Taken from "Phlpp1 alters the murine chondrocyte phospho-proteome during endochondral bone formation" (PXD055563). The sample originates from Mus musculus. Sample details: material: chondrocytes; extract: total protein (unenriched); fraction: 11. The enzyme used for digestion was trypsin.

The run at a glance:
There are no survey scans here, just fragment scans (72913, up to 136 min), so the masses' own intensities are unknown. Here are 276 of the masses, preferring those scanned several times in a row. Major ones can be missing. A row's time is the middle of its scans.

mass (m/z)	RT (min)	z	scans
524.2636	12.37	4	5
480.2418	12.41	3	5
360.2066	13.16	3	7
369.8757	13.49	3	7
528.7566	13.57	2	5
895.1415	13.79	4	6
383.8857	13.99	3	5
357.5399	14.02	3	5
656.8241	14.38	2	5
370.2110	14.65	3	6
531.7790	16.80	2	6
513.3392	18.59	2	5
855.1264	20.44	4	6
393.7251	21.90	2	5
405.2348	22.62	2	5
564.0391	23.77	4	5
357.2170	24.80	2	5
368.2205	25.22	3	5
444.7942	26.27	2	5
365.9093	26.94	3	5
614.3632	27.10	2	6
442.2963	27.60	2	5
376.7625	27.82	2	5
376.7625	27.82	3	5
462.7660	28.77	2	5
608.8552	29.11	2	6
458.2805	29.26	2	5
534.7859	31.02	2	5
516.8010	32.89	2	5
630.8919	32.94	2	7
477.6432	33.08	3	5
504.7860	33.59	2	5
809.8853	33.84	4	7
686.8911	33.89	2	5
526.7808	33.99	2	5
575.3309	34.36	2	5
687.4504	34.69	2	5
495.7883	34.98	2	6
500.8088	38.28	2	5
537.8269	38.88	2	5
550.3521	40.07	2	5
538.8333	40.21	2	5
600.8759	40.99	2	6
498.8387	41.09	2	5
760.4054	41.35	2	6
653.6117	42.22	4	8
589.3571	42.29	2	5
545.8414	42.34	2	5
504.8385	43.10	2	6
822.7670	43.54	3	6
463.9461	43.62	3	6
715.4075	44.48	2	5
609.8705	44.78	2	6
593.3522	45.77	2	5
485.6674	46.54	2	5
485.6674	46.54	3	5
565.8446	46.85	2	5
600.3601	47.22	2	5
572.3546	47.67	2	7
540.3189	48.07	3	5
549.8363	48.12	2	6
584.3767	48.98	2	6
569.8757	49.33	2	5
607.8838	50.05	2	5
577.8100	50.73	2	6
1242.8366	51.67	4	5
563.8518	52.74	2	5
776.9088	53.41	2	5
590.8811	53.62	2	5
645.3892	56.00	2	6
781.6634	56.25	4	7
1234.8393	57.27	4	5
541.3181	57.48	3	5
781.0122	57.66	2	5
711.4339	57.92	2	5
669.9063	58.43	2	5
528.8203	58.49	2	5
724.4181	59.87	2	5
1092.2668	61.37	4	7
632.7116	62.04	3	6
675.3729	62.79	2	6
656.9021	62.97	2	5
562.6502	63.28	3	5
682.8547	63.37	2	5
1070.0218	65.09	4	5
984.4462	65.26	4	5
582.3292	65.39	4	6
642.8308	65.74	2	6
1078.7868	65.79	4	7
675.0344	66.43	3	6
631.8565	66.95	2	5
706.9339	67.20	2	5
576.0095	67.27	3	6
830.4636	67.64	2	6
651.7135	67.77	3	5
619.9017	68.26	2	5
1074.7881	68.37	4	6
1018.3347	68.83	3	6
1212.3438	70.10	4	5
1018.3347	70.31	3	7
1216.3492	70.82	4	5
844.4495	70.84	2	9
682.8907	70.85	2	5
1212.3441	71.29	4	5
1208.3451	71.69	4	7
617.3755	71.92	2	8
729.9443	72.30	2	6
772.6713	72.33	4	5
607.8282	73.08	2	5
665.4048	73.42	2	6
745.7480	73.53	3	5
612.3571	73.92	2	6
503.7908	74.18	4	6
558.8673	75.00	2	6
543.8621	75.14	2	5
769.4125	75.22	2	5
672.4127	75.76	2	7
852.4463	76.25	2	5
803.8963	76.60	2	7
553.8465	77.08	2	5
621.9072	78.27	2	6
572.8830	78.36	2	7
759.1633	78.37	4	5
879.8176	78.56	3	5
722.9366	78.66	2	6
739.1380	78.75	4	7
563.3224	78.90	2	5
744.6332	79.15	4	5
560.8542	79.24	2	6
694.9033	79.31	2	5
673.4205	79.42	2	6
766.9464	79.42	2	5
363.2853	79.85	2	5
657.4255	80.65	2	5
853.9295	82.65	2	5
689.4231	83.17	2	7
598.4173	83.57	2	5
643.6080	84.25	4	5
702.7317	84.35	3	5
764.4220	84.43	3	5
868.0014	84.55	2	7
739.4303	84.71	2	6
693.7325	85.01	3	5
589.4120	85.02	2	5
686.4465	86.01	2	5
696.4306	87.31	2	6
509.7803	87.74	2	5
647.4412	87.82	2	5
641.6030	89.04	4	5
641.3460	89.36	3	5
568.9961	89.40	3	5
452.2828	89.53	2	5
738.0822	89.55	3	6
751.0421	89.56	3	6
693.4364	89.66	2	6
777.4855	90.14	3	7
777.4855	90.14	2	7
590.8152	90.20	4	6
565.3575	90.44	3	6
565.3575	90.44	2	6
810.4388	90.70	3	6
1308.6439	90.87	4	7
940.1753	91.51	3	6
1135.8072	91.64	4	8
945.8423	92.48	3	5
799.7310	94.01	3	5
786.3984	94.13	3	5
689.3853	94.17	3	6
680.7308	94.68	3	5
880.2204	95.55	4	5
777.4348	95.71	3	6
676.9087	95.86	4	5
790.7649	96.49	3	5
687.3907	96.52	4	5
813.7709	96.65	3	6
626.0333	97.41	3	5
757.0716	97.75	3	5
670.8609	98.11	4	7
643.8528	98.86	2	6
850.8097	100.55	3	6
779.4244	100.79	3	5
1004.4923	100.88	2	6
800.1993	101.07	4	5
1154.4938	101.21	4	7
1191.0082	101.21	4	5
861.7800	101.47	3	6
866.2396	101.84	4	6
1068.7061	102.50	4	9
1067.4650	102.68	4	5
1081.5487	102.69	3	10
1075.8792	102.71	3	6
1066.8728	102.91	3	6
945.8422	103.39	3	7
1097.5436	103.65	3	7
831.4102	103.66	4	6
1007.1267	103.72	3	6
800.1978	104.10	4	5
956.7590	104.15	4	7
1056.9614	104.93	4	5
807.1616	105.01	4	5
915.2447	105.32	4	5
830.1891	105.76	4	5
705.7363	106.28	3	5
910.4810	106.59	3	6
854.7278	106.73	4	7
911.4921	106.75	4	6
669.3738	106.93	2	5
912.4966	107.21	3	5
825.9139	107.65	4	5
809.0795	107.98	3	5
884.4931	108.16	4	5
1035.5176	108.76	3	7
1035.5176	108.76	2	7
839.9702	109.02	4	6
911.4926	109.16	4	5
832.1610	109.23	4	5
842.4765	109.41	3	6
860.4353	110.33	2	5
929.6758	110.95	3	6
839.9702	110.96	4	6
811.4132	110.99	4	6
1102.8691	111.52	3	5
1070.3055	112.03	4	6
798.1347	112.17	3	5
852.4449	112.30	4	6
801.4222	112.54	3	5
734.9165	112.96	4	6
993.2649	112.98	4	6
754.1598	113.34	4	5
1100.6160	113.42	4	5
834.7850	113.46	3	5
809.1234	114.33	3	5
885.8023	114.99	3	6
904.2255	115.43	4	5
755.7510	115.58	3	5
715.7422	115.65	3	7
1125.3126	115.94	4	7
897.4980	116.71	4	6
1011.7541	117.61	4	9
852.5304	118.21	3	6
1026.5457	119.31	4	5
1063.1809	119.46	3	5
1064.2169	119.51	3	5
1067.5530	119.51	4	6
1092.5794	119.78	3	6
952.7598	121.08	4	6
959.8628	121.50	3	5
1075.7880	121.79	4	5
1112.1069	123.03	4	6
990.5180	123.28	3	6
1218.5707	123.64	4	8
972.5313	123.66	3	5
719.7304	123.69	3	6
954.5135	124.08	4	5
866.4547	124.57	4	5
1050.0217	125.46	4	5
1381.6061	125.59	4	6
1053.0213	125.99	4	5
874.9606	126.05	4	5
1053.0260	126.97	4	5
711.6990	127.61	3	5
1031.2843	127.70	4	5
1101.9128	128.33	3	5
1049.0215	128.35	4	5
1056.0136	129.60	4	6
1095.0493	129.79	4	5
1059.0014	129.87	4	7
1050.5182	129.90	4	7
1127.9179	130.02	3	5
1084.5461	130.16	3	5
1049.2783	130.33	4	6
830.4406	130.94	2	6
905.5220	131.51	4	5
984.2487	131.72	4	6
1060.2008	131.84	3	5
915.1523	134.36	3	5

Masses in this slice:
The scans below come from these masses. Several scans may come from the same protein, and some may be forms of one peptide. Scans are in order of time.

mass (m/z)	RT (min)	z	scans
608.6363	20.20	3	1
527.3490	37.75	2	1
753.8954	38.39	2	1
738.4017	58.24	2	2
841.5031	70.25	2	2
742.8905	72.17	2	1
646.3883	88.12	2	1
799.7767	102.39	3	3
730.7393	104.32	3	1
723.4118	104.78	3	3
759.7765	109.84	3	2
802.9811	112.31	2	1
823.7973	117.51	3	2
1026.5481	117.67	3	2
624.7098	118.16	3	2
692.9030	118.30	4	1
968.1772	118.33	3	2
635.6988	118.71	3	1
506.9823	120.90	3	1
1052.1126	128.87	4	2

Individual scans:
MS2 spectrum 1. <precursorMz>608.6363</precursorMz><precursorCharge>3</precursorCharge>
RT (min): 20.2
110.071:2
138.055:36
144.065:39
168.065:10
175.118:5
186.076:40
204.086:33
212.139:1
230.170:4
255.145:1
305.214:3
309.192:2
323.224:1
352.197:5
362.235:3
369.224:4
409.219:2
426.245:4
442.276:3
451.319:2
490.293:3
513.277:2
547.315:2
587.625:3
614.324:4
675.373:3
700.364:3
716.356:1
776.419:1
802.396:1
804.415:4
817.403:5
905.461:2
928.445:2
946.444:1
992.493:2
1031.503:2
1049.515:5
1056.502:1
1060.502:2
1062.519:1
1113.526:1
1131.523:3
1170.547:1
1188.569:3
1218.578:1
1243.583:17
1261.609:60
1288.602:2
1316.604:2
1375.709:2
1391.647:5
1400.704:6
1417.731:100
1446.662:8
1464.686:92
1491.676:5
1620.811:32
Peaks accounted for: y1 +R (175.118), y3 +PP (369.224), y4 +G (426.245), y5 +S (513.277), y6 +T (614.324), y9 +GQE (928.445), y10 +Q (1056.502), b1 +(tmtpro)-G (362.235), b2 +Q (490.293), b3 +G (547.315), b4 +Q (675.373), b5 +E (804.415), b6 +T (905.461), b7 +S (992.493), b8 +G (1049.515), y2-NH3 (255.145), y3-NH3 (352.197), y4-NH3 (409.219), b8-H2O (1031.503), a5 (776.419), ox HexNAc fragment (138.055), ox HexNAc fragment (144.065), ox HexNAc-2H2O (168.065), ox HexNAc-H2O (186.076), ox HexNAc (204.086), Y0 (1417.731), Y1 (1620.811), cleaved tag (305.214)
Leading candidate: (tmtpro)-GQGQETSGPPR and O-linked sugar of composition HexNAc2 (+406.159 Da), position not fixed by the fragments
Match probability: 90%
Source protein: Beta-1,4-galactosyltransferase 7 (B4galt7, Q8R087)

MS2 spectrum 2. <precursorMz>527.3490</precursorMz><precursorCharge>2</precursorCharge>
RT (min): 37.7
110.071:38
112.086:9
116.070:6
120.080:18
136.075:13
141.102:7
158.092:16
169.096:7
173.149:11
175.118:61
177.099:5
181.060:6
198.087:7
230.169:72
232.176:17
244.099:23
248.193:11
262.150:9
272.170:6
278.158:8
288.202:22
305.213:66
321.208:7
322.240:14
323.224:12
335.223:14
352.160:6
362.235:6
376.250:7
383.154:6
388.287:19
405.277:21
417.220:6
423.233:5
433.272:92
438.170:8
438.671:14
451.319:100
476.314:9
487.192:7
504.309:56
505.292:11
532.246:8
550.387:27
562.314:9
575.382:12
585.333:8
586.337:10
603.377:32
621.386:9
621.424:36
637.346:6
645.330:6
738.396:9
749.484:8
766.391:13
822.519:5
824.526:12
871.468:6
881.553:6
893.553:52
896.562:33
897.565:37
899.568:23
Peaks accounted for: no ion series assigned
Leading candidate: no peptide assigned

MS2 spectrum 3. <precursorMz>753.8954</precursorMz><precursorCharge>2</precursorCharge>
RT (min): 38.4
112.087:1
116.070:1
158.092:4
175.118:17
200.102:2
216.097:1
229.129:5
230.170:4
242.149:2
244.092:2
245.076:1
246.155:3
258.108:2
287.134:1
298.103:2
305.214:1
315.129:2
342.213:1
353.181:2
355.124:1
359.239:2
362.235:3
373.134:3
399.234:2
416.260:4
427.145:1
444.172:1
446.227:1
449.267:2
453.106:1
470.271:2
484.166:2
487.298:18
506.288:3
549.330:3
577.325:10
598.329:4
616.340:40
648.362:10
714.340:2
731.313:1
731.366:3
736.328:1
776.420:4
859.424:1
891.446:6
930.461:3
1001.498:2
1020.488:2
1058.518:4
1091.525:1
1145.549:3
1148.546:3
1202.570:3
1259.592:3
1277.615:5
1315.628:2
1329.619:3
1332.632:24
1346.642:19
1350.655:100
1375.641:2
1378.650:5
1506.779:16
Peaks accounted for: y1 +R (175.118), y2 +A (246.155), y3 +L (359.239), y4 +G (416.260), y5 +A (487.298), y6 +E (616.340), y7 +D (731.366), y8 +Q (859.424), y9 +A (930.461), y10 +A (1001.498), y11 +G (1058.518), y12 +S (1145.549), b1 +(tmtpro)-G (362.235), b2 +S (449.267), b3 +G (506.288), b4 +A (577.325), b5 +A (648.362), b6 +Q (776.420), b7 +D (891.446), b8 +E (1020.488), b9 +A (1091.525), b10 +G (1148.546), y1-NH3 (158.092), y2-NH3 (229.129), y3-NH3 (342.213), y4-NH3 (399.234), y5-NH3 (470.271), y6-H2O (598.329), y7-NH3 (714.340), a4 (549.330), prec (1506.779), AQ internal (200.102), SGA internal (216.097), AGL internal (242.149), QD internal (244.092), DE internal (245.076), EAG internal (258.108), SGAA internal (287.134), AQD internal (315.129), QDE-H2O internal (355.124), QDE internal (373.134), AQDE internal (444.172), immonium R-NH3 (112.087), cleaved tag (305.214)
Leading candidate: (tmtpro)-GSGAAQDEAGLAR
Match probability: 99%
Source protein: Protein NEDD1 (Nedd1, P33215)

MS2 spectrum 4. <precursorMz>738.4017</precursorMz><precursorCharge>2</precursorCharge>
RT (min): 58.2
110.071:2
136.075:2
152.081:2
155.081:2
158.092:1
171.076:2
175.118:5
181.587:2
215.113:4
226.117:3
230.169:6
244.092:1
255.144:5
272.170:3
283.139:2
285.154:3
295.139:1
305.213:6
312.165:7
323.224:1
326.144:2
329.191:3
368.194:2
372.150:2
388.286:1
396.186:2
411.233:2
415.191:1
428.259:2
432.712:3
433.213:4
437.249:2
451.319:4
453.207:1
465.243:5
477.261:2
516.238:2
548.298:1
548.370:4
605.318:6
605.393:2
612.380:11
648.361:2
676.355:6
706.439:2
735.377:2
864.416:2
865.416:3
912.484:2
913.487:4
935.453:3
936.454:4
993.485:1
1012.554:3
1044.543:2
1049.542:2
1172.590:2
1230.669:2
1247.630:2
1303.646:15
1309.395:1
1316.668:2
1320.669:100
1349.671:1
Peaks accounted for: y1 +R (175.118), y2 +P (272.170), y3 +G (329.191), y4 +V (428.259), y6 +AL (612.380), y9 +GNE (912.484), b1 +(tmtpro)-C(cam) (465.243), b4 +VGN (735.377), b5 +E (864.416), b6 +A (935.453), y1-NH3 (158.092), y2-NH3 (255.144), y3-NH3 (312.165), y4-NH3 (411.233), a1 (437.249), cleaved tag (305.213)
Leading candidate: (tmtpro)-C(cam)VGNEALVGPR
Match probability: 99%
Source protein: Very-long-chain 3-oxoacyl-CoA reductase (Hsd17b12, O70503)

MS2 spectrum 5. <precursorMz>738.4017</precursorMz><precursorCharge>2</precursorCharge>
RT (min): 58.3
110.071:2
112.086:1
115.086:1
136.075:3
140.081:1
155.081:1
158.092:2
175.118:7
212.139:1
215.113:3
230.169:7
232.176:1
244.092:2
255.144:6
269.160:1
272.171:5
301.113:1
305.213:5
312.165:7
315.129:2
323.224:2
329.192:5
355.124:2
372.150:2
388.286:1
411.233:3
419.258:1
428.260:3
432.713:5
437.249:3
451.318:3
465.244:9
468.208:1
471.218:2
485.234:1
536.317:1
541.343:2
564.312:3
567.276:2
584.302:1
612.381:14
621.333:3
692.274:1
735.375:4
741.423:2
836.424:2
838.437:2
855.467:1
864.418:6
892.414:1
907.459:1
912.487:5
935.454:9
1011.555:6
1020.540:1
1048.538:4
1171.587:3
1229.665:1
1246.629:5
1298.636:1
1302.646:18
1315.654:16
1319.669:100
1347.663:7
Same precursor as scan 4 and at about the same time. The peaks in common include scan 4's b5, b6, y1, y2, y3, y4, y6 and y9.
Peaks accounted for: y1 +R (175.118), y2 +P (272.171), y3 +G (329.192), y4 +V (428.260), y5 +L (541.343), y6 +A (612.381), y7 +E (741.423), y8 +N (855.467), y9 +G (912.487), y10 +V (1011.555), b1 +(tmtpro)-C(cam) (465.244), b2 +V (564.312), b3 +G (621.333), b4 +N (735.375), b5 +E (864.418), b6 +A (935.454), b7 +L (1048.538), y1-NH3 (158.092), y2-NH3 (255.144), y3-NH3 (312.165), y4-NH3 (411.233), y8-NH3 (838.437), a1 (437.249), a2 (536.317), a5 (836.424), a6 (907.459), a7 (1020.540), GNE internal (301.113), NEA internal (315.129), GNEA internal (372.150), immonium R-NH3 (112.086), cleaved tag (305.213)
Leading candidate: (tmtpro)-C(cam)VGNEALVGPR
Match probability: 99%
Source protein: Very-long-chain 3-oxoacyl-CoA reductase (Hsd17b12, O70503)

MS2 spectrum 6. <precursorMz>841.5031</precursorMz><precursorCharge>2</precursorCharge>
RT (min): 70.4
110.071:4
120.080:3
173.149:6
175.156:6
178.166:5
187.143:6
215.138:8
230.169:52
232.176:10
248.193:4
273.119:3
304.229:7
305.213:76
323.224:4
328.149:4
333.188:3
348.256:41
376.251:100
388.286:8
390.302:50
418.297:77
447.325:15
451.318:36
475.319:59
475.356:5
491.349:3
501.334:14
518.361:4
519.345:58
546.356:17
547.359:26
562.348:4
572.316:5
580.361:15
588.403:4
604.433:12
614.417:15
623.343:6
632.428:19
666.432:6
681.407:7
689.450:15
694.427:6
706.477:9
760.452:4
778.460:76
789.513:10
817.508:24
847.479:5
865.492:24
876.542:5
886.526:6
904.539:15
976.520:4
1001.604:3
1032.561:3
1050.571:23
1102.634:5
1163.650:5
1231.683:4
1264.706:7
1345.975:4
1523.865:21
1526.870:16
Peaks accounted for: y1 +K(tmtpro) (451.318), y2 +E (580.361), y3 +T (681.407), y4 +P (778.460), y5 +S (865.492), y7 +GQ (1050.571), y8 +I (1163.650), y9 +T (1264.706), b1 +(tmtpro)-I (418.297), b2 +T (519.345), b3 +I (632.428), b4 +G (689.450), b5 +Q (817.508), b6 +S (904.539), b8 +PT (1102.634), b9 +E (1231.683), y2-H2O (562.348), y4-H2O (760.452), y5-H2O (847.479), y6-NH3 (976.520), y7-H2O (1032.561), b2-H2O (501.334), b3-H2O (614.417), b6-H2O (886.526), a1 (390.302), a2 (491.349), a3 (604.433), a5 (789.513), a6 (876.542), TI-CO internal (187.143), TI internal (215.138), GQS internal (273.119), PTE internal (328.149), cleaved tag (305.213)
Leading candidate: (tmtpro)-ITIGQSPTEK(tmtpro)
Match probability: 99%
Source protein: C-1-tetrahydrofolate synthase, cytoplasmic (Mthfd1, Q922D8)

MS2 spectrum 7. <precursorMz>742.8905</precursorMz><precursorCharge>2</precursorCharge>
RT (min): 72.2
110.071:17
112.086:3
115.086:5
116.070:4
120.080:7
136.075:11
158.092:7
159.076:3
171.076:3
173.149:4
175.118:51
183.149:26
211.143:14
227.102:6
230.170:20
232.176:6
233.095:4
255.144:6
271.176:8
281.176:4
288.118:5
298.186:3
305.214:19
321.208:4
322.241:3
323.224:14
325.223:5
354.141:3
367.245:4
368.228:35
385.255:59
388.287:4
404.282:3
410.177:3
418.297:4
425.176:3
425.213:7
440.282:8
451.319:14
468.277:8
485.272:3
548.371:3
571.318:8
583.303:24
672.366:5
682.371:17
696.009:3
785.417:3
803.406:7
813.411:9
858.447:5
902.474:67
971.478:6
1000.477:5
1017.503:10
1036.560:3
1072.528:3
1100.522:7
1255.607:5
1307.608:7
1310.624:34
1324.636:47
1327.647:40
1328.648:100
Peaks accounted for: y1 +R (175.118), y3 +PI (385.255), y5 +GE (571.318), y6 +T (672.366), y7 +M (803.406), y8 +V (902.474), y9 +D (1017.503), b1 +(tmtpro)-Y (468.277), b2 +D (583.303), b3 +V (682.371), b4 +M (813.411), b6 +TG (971.478), b7 +E (1100.522), y1-NH3 (158.092), y2-NH3 (271.176), y3-H2O (367.245), y3-NH3 (368.228), y9-NH3 (1000.477), a1 (440.282), a4 (785.417), a7 (1072.528), TG internal (159.076), PI-CO internal (183.149), PI internal (211.143), EP internal (227.102), MT internal (233.095), TGE internal (288.118), immonium R-NH3 (112.086), immonium Y (136.075), cleaved tag (305.214)
Leading candidate: (tmtpro)-YDVMTGEPIR
Match probability: 99%
Source protein: Long-chain fatty acid transport protein 3 (Slc27a3, O88561)

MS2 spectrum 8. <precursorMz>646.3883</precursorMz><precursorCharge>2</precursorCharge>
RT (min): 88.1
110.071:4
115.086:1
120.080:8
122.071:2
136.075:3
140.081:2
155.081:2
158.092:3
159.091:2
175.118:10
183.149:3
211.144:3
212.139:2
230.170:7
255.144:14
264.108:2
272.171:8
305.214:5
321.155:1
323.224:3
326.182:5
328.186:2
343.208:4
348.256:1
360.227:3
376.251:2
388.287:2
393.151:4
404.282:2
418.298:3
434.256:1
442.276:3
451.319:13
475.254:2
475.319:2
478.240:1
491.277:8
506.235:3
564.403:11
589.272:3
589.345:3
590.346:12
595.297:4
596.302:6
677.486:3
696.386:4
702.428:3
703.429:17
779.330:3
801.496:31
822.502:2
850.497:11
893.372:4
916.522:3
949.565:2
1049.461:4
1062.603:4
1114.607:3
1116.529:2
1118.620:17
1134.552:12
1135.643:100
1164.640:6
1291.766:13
Peaks accounted for: y1 +R (175.118), y2 +P (272.171), y3 +A (343.208), y4 +V (442.276), y5 +F (589.345), y6 +L (702.428), y7 +V (801.496), y8 +D (916.522), b1 +(tmtpro)-A (376.251), b2 +D (491.277), b3 +V (590.346), b4 +L (703.429), b5 +F (850.497), b6 +V (949.565), y1-NH3 (158.092), y2-NH3 (255.144), y3-NH3 (326.182), a1 (348.256), a5 (822.502), prec (1291.766), DVL internal (328.186), VLF internal (360.227), DVLF internal (475.254), immonium F (120.080), cleaved tag (305.214)
Leading candidate: (tmtpro)-ADVLFVAPR
Match probability: 99%
Source protein: Nicastrin (Ncstn, P57716)

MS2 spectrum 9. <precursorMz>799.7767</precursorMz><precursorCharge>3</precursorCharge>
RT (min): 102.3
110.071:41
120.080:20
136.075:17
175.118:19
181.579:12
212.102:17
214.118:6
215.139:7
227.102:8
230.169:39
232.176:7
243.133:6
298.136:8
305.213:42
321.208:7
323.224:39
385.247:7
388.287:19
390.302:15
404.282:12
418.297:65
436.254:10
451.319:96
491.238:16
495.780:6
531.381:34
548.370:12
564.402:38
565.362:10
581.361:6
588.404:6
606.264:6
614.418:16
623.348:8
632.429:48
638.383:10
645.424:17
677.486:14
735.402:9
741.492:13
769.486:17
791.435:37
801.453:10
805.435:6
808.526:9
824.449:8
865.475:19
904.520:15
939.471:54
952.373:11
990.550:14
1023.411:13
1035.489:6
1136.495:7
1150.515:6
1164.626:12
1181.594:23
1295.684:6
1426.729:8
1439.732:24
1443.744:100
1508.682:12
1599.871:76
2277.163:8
Peaks accounted for: y1 +K(tmtpro) (451.319), y2 +N (565.362), y6 (990.550), y6++ (495.780), b1 +(tmtpro)-I (418.297), b2 +Y (581.361), b3 +G (638.383), b5 +AD (824.449), b6 +D (939.471), b8 +IE (1181.594), a1 (390.302), immonium Y (136.075), cleaved tag (305.213)
Leading candidate: (tmtpro)-IYGADDIELLPEAQNK(tmtpro)
Match probability: 99%
Source protein: C-1-tetrahydrofolate synthase, cytoplasmic (Mthfd1, Q922D8)

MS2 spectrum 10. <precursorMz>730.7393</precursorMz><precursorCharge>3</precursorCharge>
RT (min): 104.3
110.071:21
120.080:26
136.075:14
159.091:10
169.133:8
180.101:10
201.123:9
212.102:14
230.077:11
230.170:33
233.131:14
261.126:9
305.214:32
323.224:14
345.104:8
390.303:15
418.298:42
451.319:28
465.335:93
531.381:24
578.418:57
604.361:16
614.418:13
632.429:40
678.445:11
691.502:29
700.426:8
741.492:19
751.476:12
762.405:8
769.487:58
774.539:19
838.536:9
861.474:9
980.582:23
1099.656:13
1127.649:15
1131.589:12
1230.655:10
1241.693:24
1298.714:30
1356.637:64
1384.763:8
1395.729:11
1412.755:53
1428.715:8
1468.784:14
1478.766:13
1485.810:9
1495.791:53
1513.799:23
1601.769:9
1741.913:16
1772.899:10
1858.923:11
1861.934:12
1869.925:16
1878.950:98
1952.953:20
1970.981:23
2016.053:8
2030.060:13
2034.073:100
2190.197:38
Peaks accounted for: y1 +K(tmtpro) (451.319), y4 +GIG (678.445), y9 (1131.589), y10 +V (1230.655), y15 (1772.899), b1 +(tmtpro)-L (418.298), b3 +GE (604.361), b5 +WA (861.474), a1 (390.303), prec (2190.197), immonium W (159.091), cleaved tag (305.214)
Leading candidate: (tmtpro)-LGEWAVVTGGTDGIGK(tmtpro) and a sodium ion in place of a proton (+21.982 Da), position not fixed by the fragments
Match probability: 40%
Source protein: Very-long-chain 3-oxoacyl-CoA reductase (Hsd17b12, O70503), if the peptide is right

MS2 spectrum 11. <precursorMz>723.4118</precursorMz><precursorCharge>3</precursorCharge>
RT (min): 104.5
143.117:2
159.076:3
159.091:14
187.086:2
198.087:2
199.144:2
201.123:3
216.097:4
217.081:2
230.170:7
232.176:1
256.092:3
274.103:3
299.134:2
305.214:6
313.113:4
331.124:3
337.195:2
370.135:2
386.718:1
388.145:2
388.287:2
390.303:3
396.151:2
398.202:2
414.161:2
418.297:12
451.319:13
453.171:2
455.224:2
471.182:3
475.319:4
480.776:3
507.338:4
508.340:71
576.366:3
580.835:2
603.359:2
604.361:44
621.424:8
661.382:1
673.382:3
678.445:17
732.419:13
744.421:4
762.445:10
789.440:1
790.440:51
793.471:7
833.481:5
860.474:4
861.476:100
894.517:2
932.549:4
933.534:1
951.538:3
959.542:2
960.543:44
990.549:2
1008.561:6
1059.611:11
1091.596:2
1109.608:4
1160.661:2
Peaks accounted for: y1 +K(tmtpro) (451.319), y2 +G (508.340), y3 +I (621.424), y4 +G (678.445), y5 +D (793.471), y6 +T (894.517), y7 +G (951.538), y8 +G (1008.561), y9 +T (1109.608), b1 +(tmtpro)-L (418.297), b2 +G (475.319), b3 +E (604.361), b4 +W (790.440), b5 +A (861.476), b6 +V (960.543), b7 +V (1059.611), b8 +T (1160.661), y7-H2O (933.534), y8-H2O (990.549), y9-H2O (1091.596), a1 (390.303), a3 (576.366), a4 (762.445), a5 (833.481), a6 (932.549), TG internal (159.076), TGG-H2O internal (198.087), VV internal (199.144), VT internal (201.123), TGG internal (216.097), TD internal (217.081), GTD-H2O internal (256.092), GTD internal (274.103), GGTD internal (331.124), immonium W (159.091), cleaved tag (305.214)
Leading candidate: (tmtpro)-LGEWAVVTGGTDGIGK(tmtpro)
Match probability: 99%
Source protein: Very-long-chain 3-oxoacyl-CoA reductase (Hsd17b12, O70503)

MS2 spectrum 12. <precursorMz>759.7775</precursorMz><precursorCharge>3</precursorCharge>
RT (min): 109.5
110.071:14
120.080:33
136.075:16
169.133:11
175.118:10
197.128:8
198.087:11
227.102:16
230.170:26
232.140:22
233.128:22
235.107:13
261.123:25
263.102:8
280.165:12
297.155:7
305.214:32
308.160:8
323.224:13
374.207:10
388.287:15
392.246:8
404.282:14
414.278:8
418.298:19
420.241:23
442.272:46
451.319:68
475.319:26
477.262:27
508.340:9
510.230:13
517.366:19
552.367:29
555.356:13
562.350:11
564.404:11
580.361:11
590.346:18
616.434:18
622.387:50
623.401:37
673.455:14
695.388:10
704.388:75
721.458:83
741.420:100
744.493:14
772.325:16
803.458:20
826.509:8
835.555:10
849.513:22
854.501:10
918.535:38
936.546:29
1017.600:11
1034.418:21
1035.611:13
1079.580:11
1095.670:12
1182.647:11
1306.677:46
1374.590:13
Peaks accounted for: y1 +K(tmtpro) (451.319), y2 +T (552.367), y3 +A (623.401), y5 +LV (835.555), y7 +PY (1095.670), b2 +(tmtpro)-GI (475.319), b3 +F (622.387), b4 +V (721.458), b5 +Q (849.513), b6 +S (936.546), b7 +V (1035.611), b8 +M(ox) (1182.647), b6-H2O (918.535), b7-H2O (1017.600), PYL internal (374.207), immonium F (120.080), immonium Y (136.075), cleaved tag (305.214)
Leading candidate: (tmtpro)-GIFVQSVM(ox)PYLVATK(tmtpro)
Match probability: 98%
Source protein: Very-long-chain 3-oxoacyl-CoA reductase (Hsd17b12, O70503)

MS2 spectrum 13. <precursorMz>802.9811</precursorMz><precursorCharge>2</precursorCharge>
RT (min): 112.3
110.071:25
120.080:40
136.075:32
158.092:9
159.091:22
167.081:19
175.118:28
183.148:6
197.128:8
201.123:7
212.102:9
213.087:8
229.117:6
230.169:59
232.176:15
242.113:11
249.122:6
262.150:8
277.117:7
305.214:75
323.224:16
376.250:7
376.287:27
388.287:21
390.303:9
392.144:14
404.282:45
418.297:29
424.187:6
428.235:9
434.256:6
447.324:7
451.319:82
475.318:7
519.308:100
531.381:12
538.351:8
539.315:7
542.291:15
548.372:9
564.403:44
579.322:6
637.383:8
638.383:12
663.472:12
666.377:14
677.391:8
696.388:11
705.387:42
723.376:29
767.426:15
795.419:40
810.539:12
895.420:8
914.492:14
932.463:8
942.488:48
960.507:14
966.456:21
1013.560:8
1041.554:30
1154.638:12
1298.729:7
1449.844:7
Peaks accounted for: y1 +K(tmtpro) (451.319), y2 +L (564.403), y3 +V (663.472), y4 +F (810.539), b1 +(tmtpro)-V (404.282), b2 +D (519.308), b3 +F (666.377), b4 +E (795.419), b5 +F (942.488), b6 +V (1041.554), b7 +L (1154.638), a1 (376.287), a3 (638.383), a4 (767.426), a5 (914.492), a6 (1013.560), FE-CO internal (249.122), FE internal (277.117), DFE internal (392.144), FEF internal (424.187), immonium F (120.080), cleaved tag (305.214)
Leading candidate: (tmtpro)-VDFEFVLK(tmtpro)
Match probability: 99%
Source protein: Beta-1,3-galactosyltransferase 6 (B3galt6, Q91Z92)

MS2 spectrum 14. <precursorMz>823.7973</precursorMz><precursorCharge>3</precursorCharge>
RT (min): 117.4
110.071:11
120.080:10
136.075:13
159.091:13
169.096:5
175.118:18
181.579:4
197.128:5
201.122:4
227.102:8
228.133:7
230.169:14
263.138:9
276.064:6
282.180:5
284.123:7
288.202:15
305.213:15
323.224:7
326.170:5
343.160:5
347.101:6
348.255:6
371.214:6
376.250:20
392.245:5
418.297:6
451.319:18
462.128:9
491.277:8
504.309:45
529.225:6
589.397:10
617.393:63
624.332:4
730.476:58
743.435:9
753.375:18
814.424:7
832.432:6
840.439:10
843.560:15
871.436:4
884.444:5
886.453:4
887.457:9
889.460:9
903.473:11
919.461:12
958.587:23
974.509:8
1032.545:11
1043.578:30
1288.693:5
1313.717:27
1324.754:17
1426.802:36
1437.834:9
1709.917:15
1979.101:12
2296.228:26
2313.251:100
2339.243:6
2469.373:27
Peaks accounted for: y1 +R (175.118), y2 +L (288.202), y6 (832.432), y7 +S (919.461), y8 +I (1032.545), y11 +PAI (1313.717), y12 +L (1426.802), y15 +PAD (1709.917), y17 +LR (1979.101), b2 +(tmtpro)-GE (491.277), b7 (1043.578), b10 +LPA (1324.754), b11 +I (1437.834), y6-H2O (814.424), b4-NH3 (743.435), prec (2469.373), LPA internal (282.180), PAD internal (284.123), DLP internal (326.170), immonium W (159.091), cleaved tag (305.213)
Leading candidate: (tmtpro)-GELRPADLPAIISTWQELR
Match probability: 99%
Source protein: Serine--tRNA ligase, mitochondrial (Sars2, Q9JJL8)

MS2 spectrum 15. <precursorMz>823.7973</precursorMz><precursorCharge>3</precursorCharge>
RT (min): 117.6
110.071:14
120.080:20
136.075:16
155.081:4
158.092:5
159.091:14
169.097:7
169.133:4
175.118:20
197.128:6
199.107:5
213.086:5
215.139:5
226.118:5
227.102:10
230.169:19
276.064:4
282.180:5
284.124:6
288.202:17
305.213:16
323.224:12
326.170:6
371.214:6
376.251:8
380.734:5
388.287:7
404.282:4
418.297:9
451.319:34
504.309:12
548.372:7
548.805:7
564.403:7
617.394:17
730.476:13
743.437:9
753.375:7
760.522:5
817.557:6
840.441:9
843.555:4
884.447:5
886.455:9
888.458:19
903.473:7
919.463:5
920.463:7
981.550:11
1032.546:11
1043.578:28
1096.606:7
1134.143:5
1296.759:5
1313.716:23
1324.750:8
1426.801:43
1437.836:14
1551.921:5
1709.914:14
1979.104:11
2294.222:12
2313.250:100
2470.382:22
Same precursor as scan 14 and at about the same time. Recurring here: scan 14's y1, y2, y7, y8, y11, y12, y15 and y17.
Peaks accounted for: y1 +R (175.118), y2 +L (288.202), y7 (919.463), y8 +I (1032.546), y11 +PAI (1313.716), y12 +L (1426.801), y15 +PAD (1709.914), y17 +LR (1979.104), b4++ (380.734), b7 +PAD (1043.578), b10 +LPA (1324.750), b11 +I (1437.836), y1-NH3 (158.092), y17-NH3++ (981.550), b4-NH3 (743.437), a10 (1296.759), LPA internal (282.180), PAD internal (284.124), DLP internal (326.170), immonium W (159.091), cleaved tag (305.213)
Leading candidate: (tmtpro)-GELRPADLPAIISTWQELR
Match probability: 99%
Source protein: Serine--tRNA ligase, mitochondrial (Sars2, Q9JJL8)

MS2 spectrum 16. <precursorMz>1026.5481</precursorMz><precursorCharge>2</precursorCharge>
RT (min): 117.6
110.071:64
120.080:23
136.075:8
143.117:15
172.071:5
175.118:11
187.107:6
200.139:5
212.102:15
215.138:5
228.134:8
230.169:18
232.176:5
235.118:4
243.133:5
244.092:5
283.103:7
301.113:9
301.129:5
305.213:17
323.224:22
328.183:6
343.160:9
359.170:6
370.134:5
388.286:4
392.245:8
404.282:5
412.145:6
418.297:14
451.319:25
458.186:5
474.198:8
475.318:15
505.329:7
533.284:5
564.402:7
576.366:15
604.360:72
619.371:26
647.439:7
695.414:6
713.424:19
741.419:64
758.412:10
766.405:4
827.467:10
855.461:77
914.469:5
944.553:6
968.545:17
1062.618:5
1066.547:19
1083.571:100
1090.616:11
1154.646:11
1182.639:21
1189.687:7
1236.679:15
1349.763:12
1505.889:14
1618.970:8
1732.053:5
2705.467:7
Peaks accounted for: no ion series assigned
Leading candidate: no reliable match

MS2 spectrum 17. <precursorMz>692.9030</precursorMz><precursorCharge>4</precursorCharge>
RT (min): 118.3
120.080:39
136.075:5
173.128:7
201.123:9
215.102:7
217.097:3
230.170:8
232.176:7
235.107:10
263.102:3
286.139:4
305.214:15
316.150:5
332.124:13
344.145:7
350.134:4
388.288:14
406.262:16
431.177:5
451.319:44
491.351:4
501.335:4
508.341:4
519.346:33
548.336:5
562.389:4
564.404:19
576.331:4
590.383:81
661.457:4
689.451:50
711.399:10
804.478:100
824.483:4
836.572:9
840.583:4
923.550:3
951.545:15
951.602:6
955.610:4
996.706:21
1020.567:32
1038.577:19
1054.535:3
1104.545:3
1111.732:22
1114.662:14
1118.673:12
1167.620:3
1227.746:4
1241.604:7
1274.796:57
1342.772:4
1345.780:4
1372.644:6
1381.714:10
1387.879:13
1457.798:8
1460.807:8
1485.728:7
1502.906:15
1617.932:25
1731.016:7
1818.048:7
Peaks accounted for: y1 +K(tmtpro) (451.319), y2 +I (564.404), y3 +K(tmtpro) (996.706), y4 +D (1111.732), y5 +Y (1274.796), y6 +I (1387.879), y7 +D (1502.906), y8 +D (1617.932), y9 +L (1731.016), y10 +S (1818.048), b1 +(tmtpro)-T (406.262), b2 +I (519.346), b3 +A (590.383), b4 +V (689.451), b5 +D (804.478), b6 +F (951.545), b7 +S (1038.577), b10 +LDD (1381.714), b2-H2O (501.335), b7-H2O (1020.567), a2 (491.351), a3 (562.389), a4 (661.457), a6 (923.550), SL-CO internal (173.128), SL internal (201.123), VD internal (215.102), FS-H2O internal (217.097), FS internal (235.107), DF internal (263.102), AVD internal (286.139), SLD internal (316.150), DFS-H2O internal (332.124), LDD internal (344.145), DFS internal (350.134), SLDD internal (431.177), DK(tmtpro) internal (548.336), YDK(tmtpro) internal (711.399), IYDK(tmtpro) internal (824.483), immonium F (120.080), immonium Y (136.075), cleaved tag (305.214)
Leading candidate: (tmtpro)-TIAVDFSLDDIYDK(tmtpro)IK(tmtpro)
Match probability: 99%
Source protein: Very-long-chain 3-oxoacyl-CoA reductase (Hsd17b12, O70503)

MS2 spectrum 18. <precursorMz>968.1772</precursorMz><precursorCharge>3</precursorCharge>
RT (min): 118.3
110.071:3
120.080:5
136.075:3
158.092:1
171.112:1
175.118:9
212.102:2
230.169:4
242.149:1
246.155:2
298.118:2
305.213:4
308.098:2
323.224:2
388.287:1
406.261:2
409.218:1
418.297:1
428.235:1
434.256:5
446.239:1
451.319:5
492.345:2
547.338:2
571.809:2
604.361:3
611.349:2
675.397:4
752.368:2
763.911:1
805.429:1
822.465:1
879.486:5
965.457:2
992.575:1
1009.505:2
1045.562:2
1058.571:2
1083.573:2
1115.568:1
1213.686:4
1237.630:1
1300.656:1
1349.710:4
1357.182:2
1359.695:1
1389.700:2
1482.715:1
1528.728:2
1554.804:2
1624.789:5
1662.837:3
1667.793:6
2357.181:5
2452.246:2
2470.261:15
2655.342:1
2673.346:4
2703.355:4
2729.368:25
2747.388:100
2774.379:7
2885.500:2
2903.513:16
Peaks accounted for: no ion series assigned
Leading candidate: unknown

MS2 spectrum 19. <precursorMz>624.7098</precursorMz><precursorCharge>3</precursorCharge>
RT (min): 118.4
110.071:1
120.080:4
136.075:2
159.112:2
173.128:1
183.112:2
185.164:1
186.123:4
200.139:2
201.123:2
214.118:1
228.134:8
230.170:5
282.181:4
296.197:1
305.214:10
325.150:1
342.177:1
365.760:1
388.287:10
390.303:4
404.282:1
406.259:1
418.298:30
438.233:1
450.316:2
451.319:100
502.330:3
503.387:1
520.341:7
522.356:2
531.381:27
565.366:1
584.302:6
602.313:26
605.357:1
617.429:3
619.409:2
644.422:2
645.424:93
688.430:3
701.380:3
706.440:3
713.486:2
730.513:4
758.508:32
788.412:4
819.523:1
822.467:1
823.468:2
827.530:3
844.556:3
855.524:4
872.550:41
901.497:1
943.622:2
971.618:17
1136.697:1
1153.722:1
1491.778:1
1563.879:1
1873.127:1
Peaks accounted for: y1 +K(tmtpro) (451.319), y2 +C(triox) (602.313), y3 +V (701.380), y4 +S (788.412), y5 +L (901.497), b1 +(tmtpro)-L (418.298), b2 +I (531.381), b3 +N (645.424), b4 +I (758.508), b5 +N (872.550), b6 +V (971.618), y2-H2O (584.302), b5-NH3 (855.524), b8-H2O (1153.722), a1 (390.303), a2 (503.387), a3 (617.429), a4 (730.513), a5 (844.556), a6 (943.622), LS-CO internal (173.128), LS-H2O internal (183.112), NV-CO internal (186.123), IN-CO internal (200.139), LS internal (201.123), NV internal (214.118), IN internal (228.134), NIN internal (342.177), cleaved tag (305.214)
Leading candidate: (tmtpro)-LININVLSVC(triox)K(tmtpro)
Match probability: 90%
Source protein: Very-long-chain 3-oxoacyl-CoA reductase (Hsd17b12, O70503)

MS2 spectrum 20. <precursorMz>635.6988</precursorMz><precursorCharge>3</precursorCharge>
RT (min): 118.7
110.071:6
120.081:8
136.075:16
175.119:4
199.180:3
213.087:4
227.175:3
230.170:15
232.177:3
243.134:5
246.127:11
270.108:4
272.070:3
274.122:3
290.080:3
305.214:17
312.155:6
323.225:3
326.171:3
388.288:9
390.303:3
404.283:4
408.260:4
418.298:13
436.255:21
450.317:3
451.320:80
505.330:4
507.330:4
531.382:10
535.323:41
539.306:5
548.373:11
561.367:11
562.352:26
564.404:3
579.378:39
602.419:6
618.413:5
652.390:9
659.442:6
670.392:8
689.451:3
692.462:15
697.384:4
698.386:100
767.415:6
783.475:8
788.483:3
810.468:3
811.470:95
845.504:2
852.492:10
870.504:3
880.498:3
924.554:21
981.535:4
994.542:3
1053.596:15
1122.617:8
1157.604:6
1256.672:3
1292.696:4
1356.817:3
Peaks accounted for: y1 +K(tmtpro) (451.320), y2 +Q (579.378), y3 +L (692.462), y4 +C(cam) (852.492), y5 +E (981.535), b1 +(tmtpro)-M (436.255), b2 +V (535.323), b3 +Y (698.386), b4 +L (811.470), b5 +L (924.554), b6 +E (1053.596), y2-H2O (561.367), y2-NH3 (562.352), a1 (408.260), a2 (507.330), a3 (670.392), a4 (783.475), LL-CO internal (199.180), LL internal (227.175), LE internal (243.134), C(cam)L-CO internal (246.127), EC(cam)-H2O internal (272.070), C(cam)L internal (274.122), EC(cam) internal (290.080), immonium Y (136.075), cleaved tag (305.214)
Leading candidate: (tmtpro)-MVYLLEC(cam)LQK(tmtpro)
Match probability: 99%
Source protein: Probable ATP-dependent RNA helicase DDX41 (Ddx41, Q91VN6)

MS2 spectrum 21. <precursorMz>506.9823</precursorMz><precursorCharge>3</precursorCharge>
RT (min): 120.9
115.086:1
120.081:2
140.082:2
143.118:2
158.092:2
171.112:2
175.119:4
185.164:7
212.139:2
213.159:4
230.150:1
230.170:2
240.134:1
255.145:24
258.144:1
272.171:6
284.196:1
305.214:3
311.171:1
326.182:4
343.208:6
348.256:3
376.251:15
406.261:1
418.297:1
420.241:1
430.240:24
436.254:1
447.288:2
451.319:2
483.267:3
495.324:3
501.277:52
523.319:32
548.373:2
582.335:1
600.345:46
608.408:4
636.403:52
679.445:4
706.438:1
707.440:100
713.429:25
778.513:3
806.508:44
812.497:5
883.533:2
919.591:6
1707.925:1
Peaks accounted for: y1 +R (175.119), y2 +P (272.171), y3 +A (343.208), y4 +S (430.240), y5 +A (501.277), y6 +V (600.345), y7 +L (713.429), y8 +V (812.497), y9 +A (883.533), b1 +(tmtpro)-A (376.251), b2 +F (523.319), b3 +L (636.403), b4 +A (707.440), b5 +V (806.508), b6 +L (919.591), y1-NH3 (158.092), y2-NH3 (255.145), y3-NH3 (326.182), y5-H2O (483.267), y6-H2O (582.335), a1 (348.256), a2 (495.324), a3 (608.408), a4 (679.445), a5 (778.513), AV-CO internal (143.118), AV internal (171.112), VL-CO internal (185.164), VL internal (213.159), VAS-H2O internal (240.134), VAS internal (258.144), LAV internal (284.196), immonium F (120.081), cleaved tag (305.214)
Leading candidate: (tmtpro)-AFLAVLVASAPR
Match probability: 99%
Source protein: Beta-1,3-galactosyltransferase 6 (B3galt6, Q91Z92)

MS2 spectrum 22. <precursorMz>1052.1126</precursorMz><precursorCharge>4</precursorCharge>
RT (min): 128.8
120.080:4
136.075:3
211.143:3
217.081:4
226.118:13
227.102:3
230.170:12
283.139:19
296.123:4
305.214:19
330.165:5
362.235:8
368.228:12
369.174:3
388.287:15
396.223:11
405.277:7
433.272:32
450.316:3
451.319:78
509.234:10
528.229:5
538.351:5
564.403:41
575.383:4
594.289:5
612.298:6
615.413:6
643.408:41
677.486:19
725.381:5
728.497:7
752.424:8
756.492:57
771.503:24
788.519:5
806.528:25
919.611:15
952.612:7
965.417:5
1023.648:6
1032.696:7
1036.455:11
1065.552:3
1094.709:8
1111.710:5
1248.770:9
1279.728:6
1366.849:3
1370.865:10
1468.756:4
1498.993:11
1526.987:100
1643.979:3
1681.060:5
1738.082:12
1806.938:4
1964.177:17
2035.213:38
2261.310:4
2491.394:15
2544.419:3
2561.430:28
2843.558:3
Peaks accounted for: y1 +K(tmtpro) (451.319), y2 +L (564.403), y3 +L (677.486), y4 +E (806.528), y5 +I (919.611), y6 +L (1032.696), y8 +SE (1248.770), y12 (1643.979), b1 +(tmtpro)-G (362.235), b2 +A (433.272), b4 +PI (643.408), b5 +I (756.492), b7 +PV (952.612), b8 +A (1023.648), b10 +AK(tmtpro) (1526.987), b12 +PG (1681.060), b13 +G (1738.082), b15 +PE (1964.177), b16 +A (2035.213), b18 +PE (2261.310), b20 +TE (2491.394), y4-H2O (788.519), b21-H2O (2544.419), a2 (405.277), a4 (615.413), a5 (728.497), a10 (1498.993), PI internal (211.143), SE internal (217.081), PQ internal (226.118), PE internal (227.102), PQG internal (283.139), ISE internal (330.165), PQGI internal (396.223), PGGPEA internal (509.234), PETEA internal (528.229), AAK(tmtpro) internal (575.383), PQGISE internal (612.298), PVAAK(tmtpro) internal (771.503), cleaved tag (305.214)
Leading candidate: (tmtpro)-GAPIIPVAAK(tmtpro)PGGPEAPETEAPQGISELIELLK(tmtpro)
Match probability: 99%
Source protein: Selenocysteine-specific elongation factor (Eefsec, Q9JHW4)

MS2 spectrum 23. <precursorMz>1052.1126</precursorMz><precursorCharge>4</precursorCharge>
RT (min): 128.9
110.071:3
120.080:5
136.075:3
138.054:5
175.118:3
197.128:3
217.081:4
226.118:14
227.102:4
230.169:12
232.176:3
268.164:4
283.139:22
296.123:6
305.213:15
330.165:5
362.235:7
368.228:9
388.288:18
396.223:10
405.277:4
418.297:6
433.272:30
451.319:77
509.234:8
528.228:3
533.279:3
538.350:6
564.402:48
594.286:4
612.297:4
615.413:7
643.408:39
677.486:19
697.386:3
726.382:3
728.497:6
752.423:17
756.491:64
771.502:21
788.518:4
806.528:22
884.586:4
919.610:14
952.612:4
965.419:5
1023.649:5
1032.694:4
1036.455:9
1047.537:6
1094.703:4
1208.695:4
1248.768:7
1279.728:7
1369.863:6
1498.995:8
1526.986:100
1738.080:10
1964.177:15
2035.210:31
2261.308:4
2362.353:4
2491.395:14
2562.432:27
The same precursor as scan 22 and at about the same time. Recurring here: that scan's b20, y1, y2, y3, y4, y5, y6 and y8.
Peaks accounted for: y1 +K(tmtpro) (451.319), y2 +L (564.402), y3 +L (677.486), y4 +E (806.528), y5 +I (919.610), y6 +L (1032.694), y8 +SE (1248.768), b1 +(tmtpro)-G (362.235), b2 +A (433.272), b4 +PI (643.408), b5 +I (756.491), b7 +PV (952.612), b8 +A (1023.649), b10 +AK(tmtpro) (1526.986), b13 +PGG (1738.080), b15 +PE (1964.177), b16 +A (2035.210), b18 +PE (2261.308), b19 +T (2362.353), b20 +E (2491.395), b21 +A (2562.432), y4-H2O (788.518), a2 (405.277), a4 (615.413), a5 (728.497), a10 (1498.995), PV internal (197.128), SE internal (217.081), PQ internal (226.118), PE internal (227.102), PVA internal (268.164), PQG internal (283.139), ISE internal (330.165), PQGI internal (396.223), PGGPEA internal (509.234), PETEA internal (528.228), PQGISE internal (612.297), PVAAK(tmtpro) internal (771.502), cleaved tag (305.213)
Leading candidate: (tmtpro)-GAPIIPVAAK(tmtpro)PGGPEAPETEAPQGISELIELLK(tmtpro)
Match probability: 99%
Source protein: Selenocysteine-specific elongation factor (Eefsec, Q9JHW4)

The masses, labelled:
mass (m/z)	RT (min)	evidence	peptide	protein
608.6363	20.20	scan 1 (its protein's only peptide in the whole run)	(tmtpro)-GQGQETSGPPR with O-linked sugar of composition HexNAc2 (+406.159 Da) (unlocalised)	B4galt7 (rests on one peptide)
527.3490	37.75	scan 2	not assigned	-
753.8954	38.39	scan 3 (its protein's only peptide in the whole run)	(tmtpro)-GSGAAQDEAGLAR	Nedd1 (rests on one peptide)
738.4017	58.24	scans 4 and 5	(tmtpro)-C(cam)VGNEALVGPR	Hsd17b12
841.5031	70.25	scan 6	(tmtpro)-ITIGQSPTEK(tmtpro)	Mthfd1
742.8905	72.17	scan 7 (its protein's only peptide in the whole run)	(tmtpro)-YDVMTGEPIR	Slc27a3 (rests on one peptide)
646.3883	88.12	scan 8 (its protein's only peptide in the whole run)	(tmtpro)-ADVLFVAPR	Ncstn (rests on one peptide)
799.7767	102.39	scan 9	(tmtpro)-IYGADDIELLPEAQNK(tmtpro)	Mthfd1
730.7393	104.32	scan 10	(tmtpro)-LGEWAVVTGGTDGIGK(tmtpro) with a sodium ion in place of a proton (+21.982 Da) (unlocalised) (only a guess)	Hsd17b12, if the peptide is right
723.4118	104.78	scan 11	(tmtpro)-LGEWAVVTGGTDGIGK(tmtpro)	Hsd17b12
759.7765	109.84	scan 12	(tmtpro)-GIFVQSVM(ox)PYLVATK(tmtpro)	Hsd17b12
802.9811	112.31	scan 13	(tmtpro)-VDFEFVLK(tmtpro)	B3galt6
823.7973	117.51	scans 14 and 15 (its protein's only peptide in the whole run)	(tmtpro)-GELRPADLPAIISTWQELR	Sars2 (rests on one peptide)
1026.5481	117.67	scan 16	not assigned	-
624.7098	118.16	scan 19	(tmtpro)-LININVLSVC(triox)K(tmtpro)	Hsd17b12
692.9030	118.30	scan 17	(tmtpro)-TIAVDFSLDDIYDK(tmtpro)IK(tmtpro)	Hsd17b12
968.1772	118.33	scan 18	not assigned	-
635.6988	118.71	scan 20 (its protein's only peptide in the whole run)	(tmtpro)-MVYLLEC(cam)LQK(tmtpro)	Ddx41 (rests on one peptide)
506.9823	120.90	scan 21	(tmtpro)-AFLAVLVASAPR	B3galt6
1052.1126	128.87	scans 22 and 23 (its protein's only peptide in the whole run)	(tmtpro)-GAPIIPVAAK(tmtpro)PGGPEAPETEAPQGISELIELLK(tmtpro)	Eefsec (rests on one peptide)

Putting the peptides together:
- Scans 4, 5, 11, 12, 17 and 19: 5 peptides of Very-long-chain 3-oxoacyl-CoA reductase (Hsd17b12, O70503). These scans cover residues 38-64, 104-119, 157-167 and 224-238 of its 312 residues. Scan 10 may belong here too.
- Scans 6 and 9: 2 peptides of C-1-tetrahydrofolate synthase, cytoplasmic (Mthfd1, Q922D8). These scans cover residues 544-553 and 833-848 of its 935 residues.
- Scans 13 and 21: 2 peptides of Beta-1,3-galactosyltransferase 6 (B3galt6, Q91Z92). These scans cover residues 51-62 and 143-150 of its 325 residues.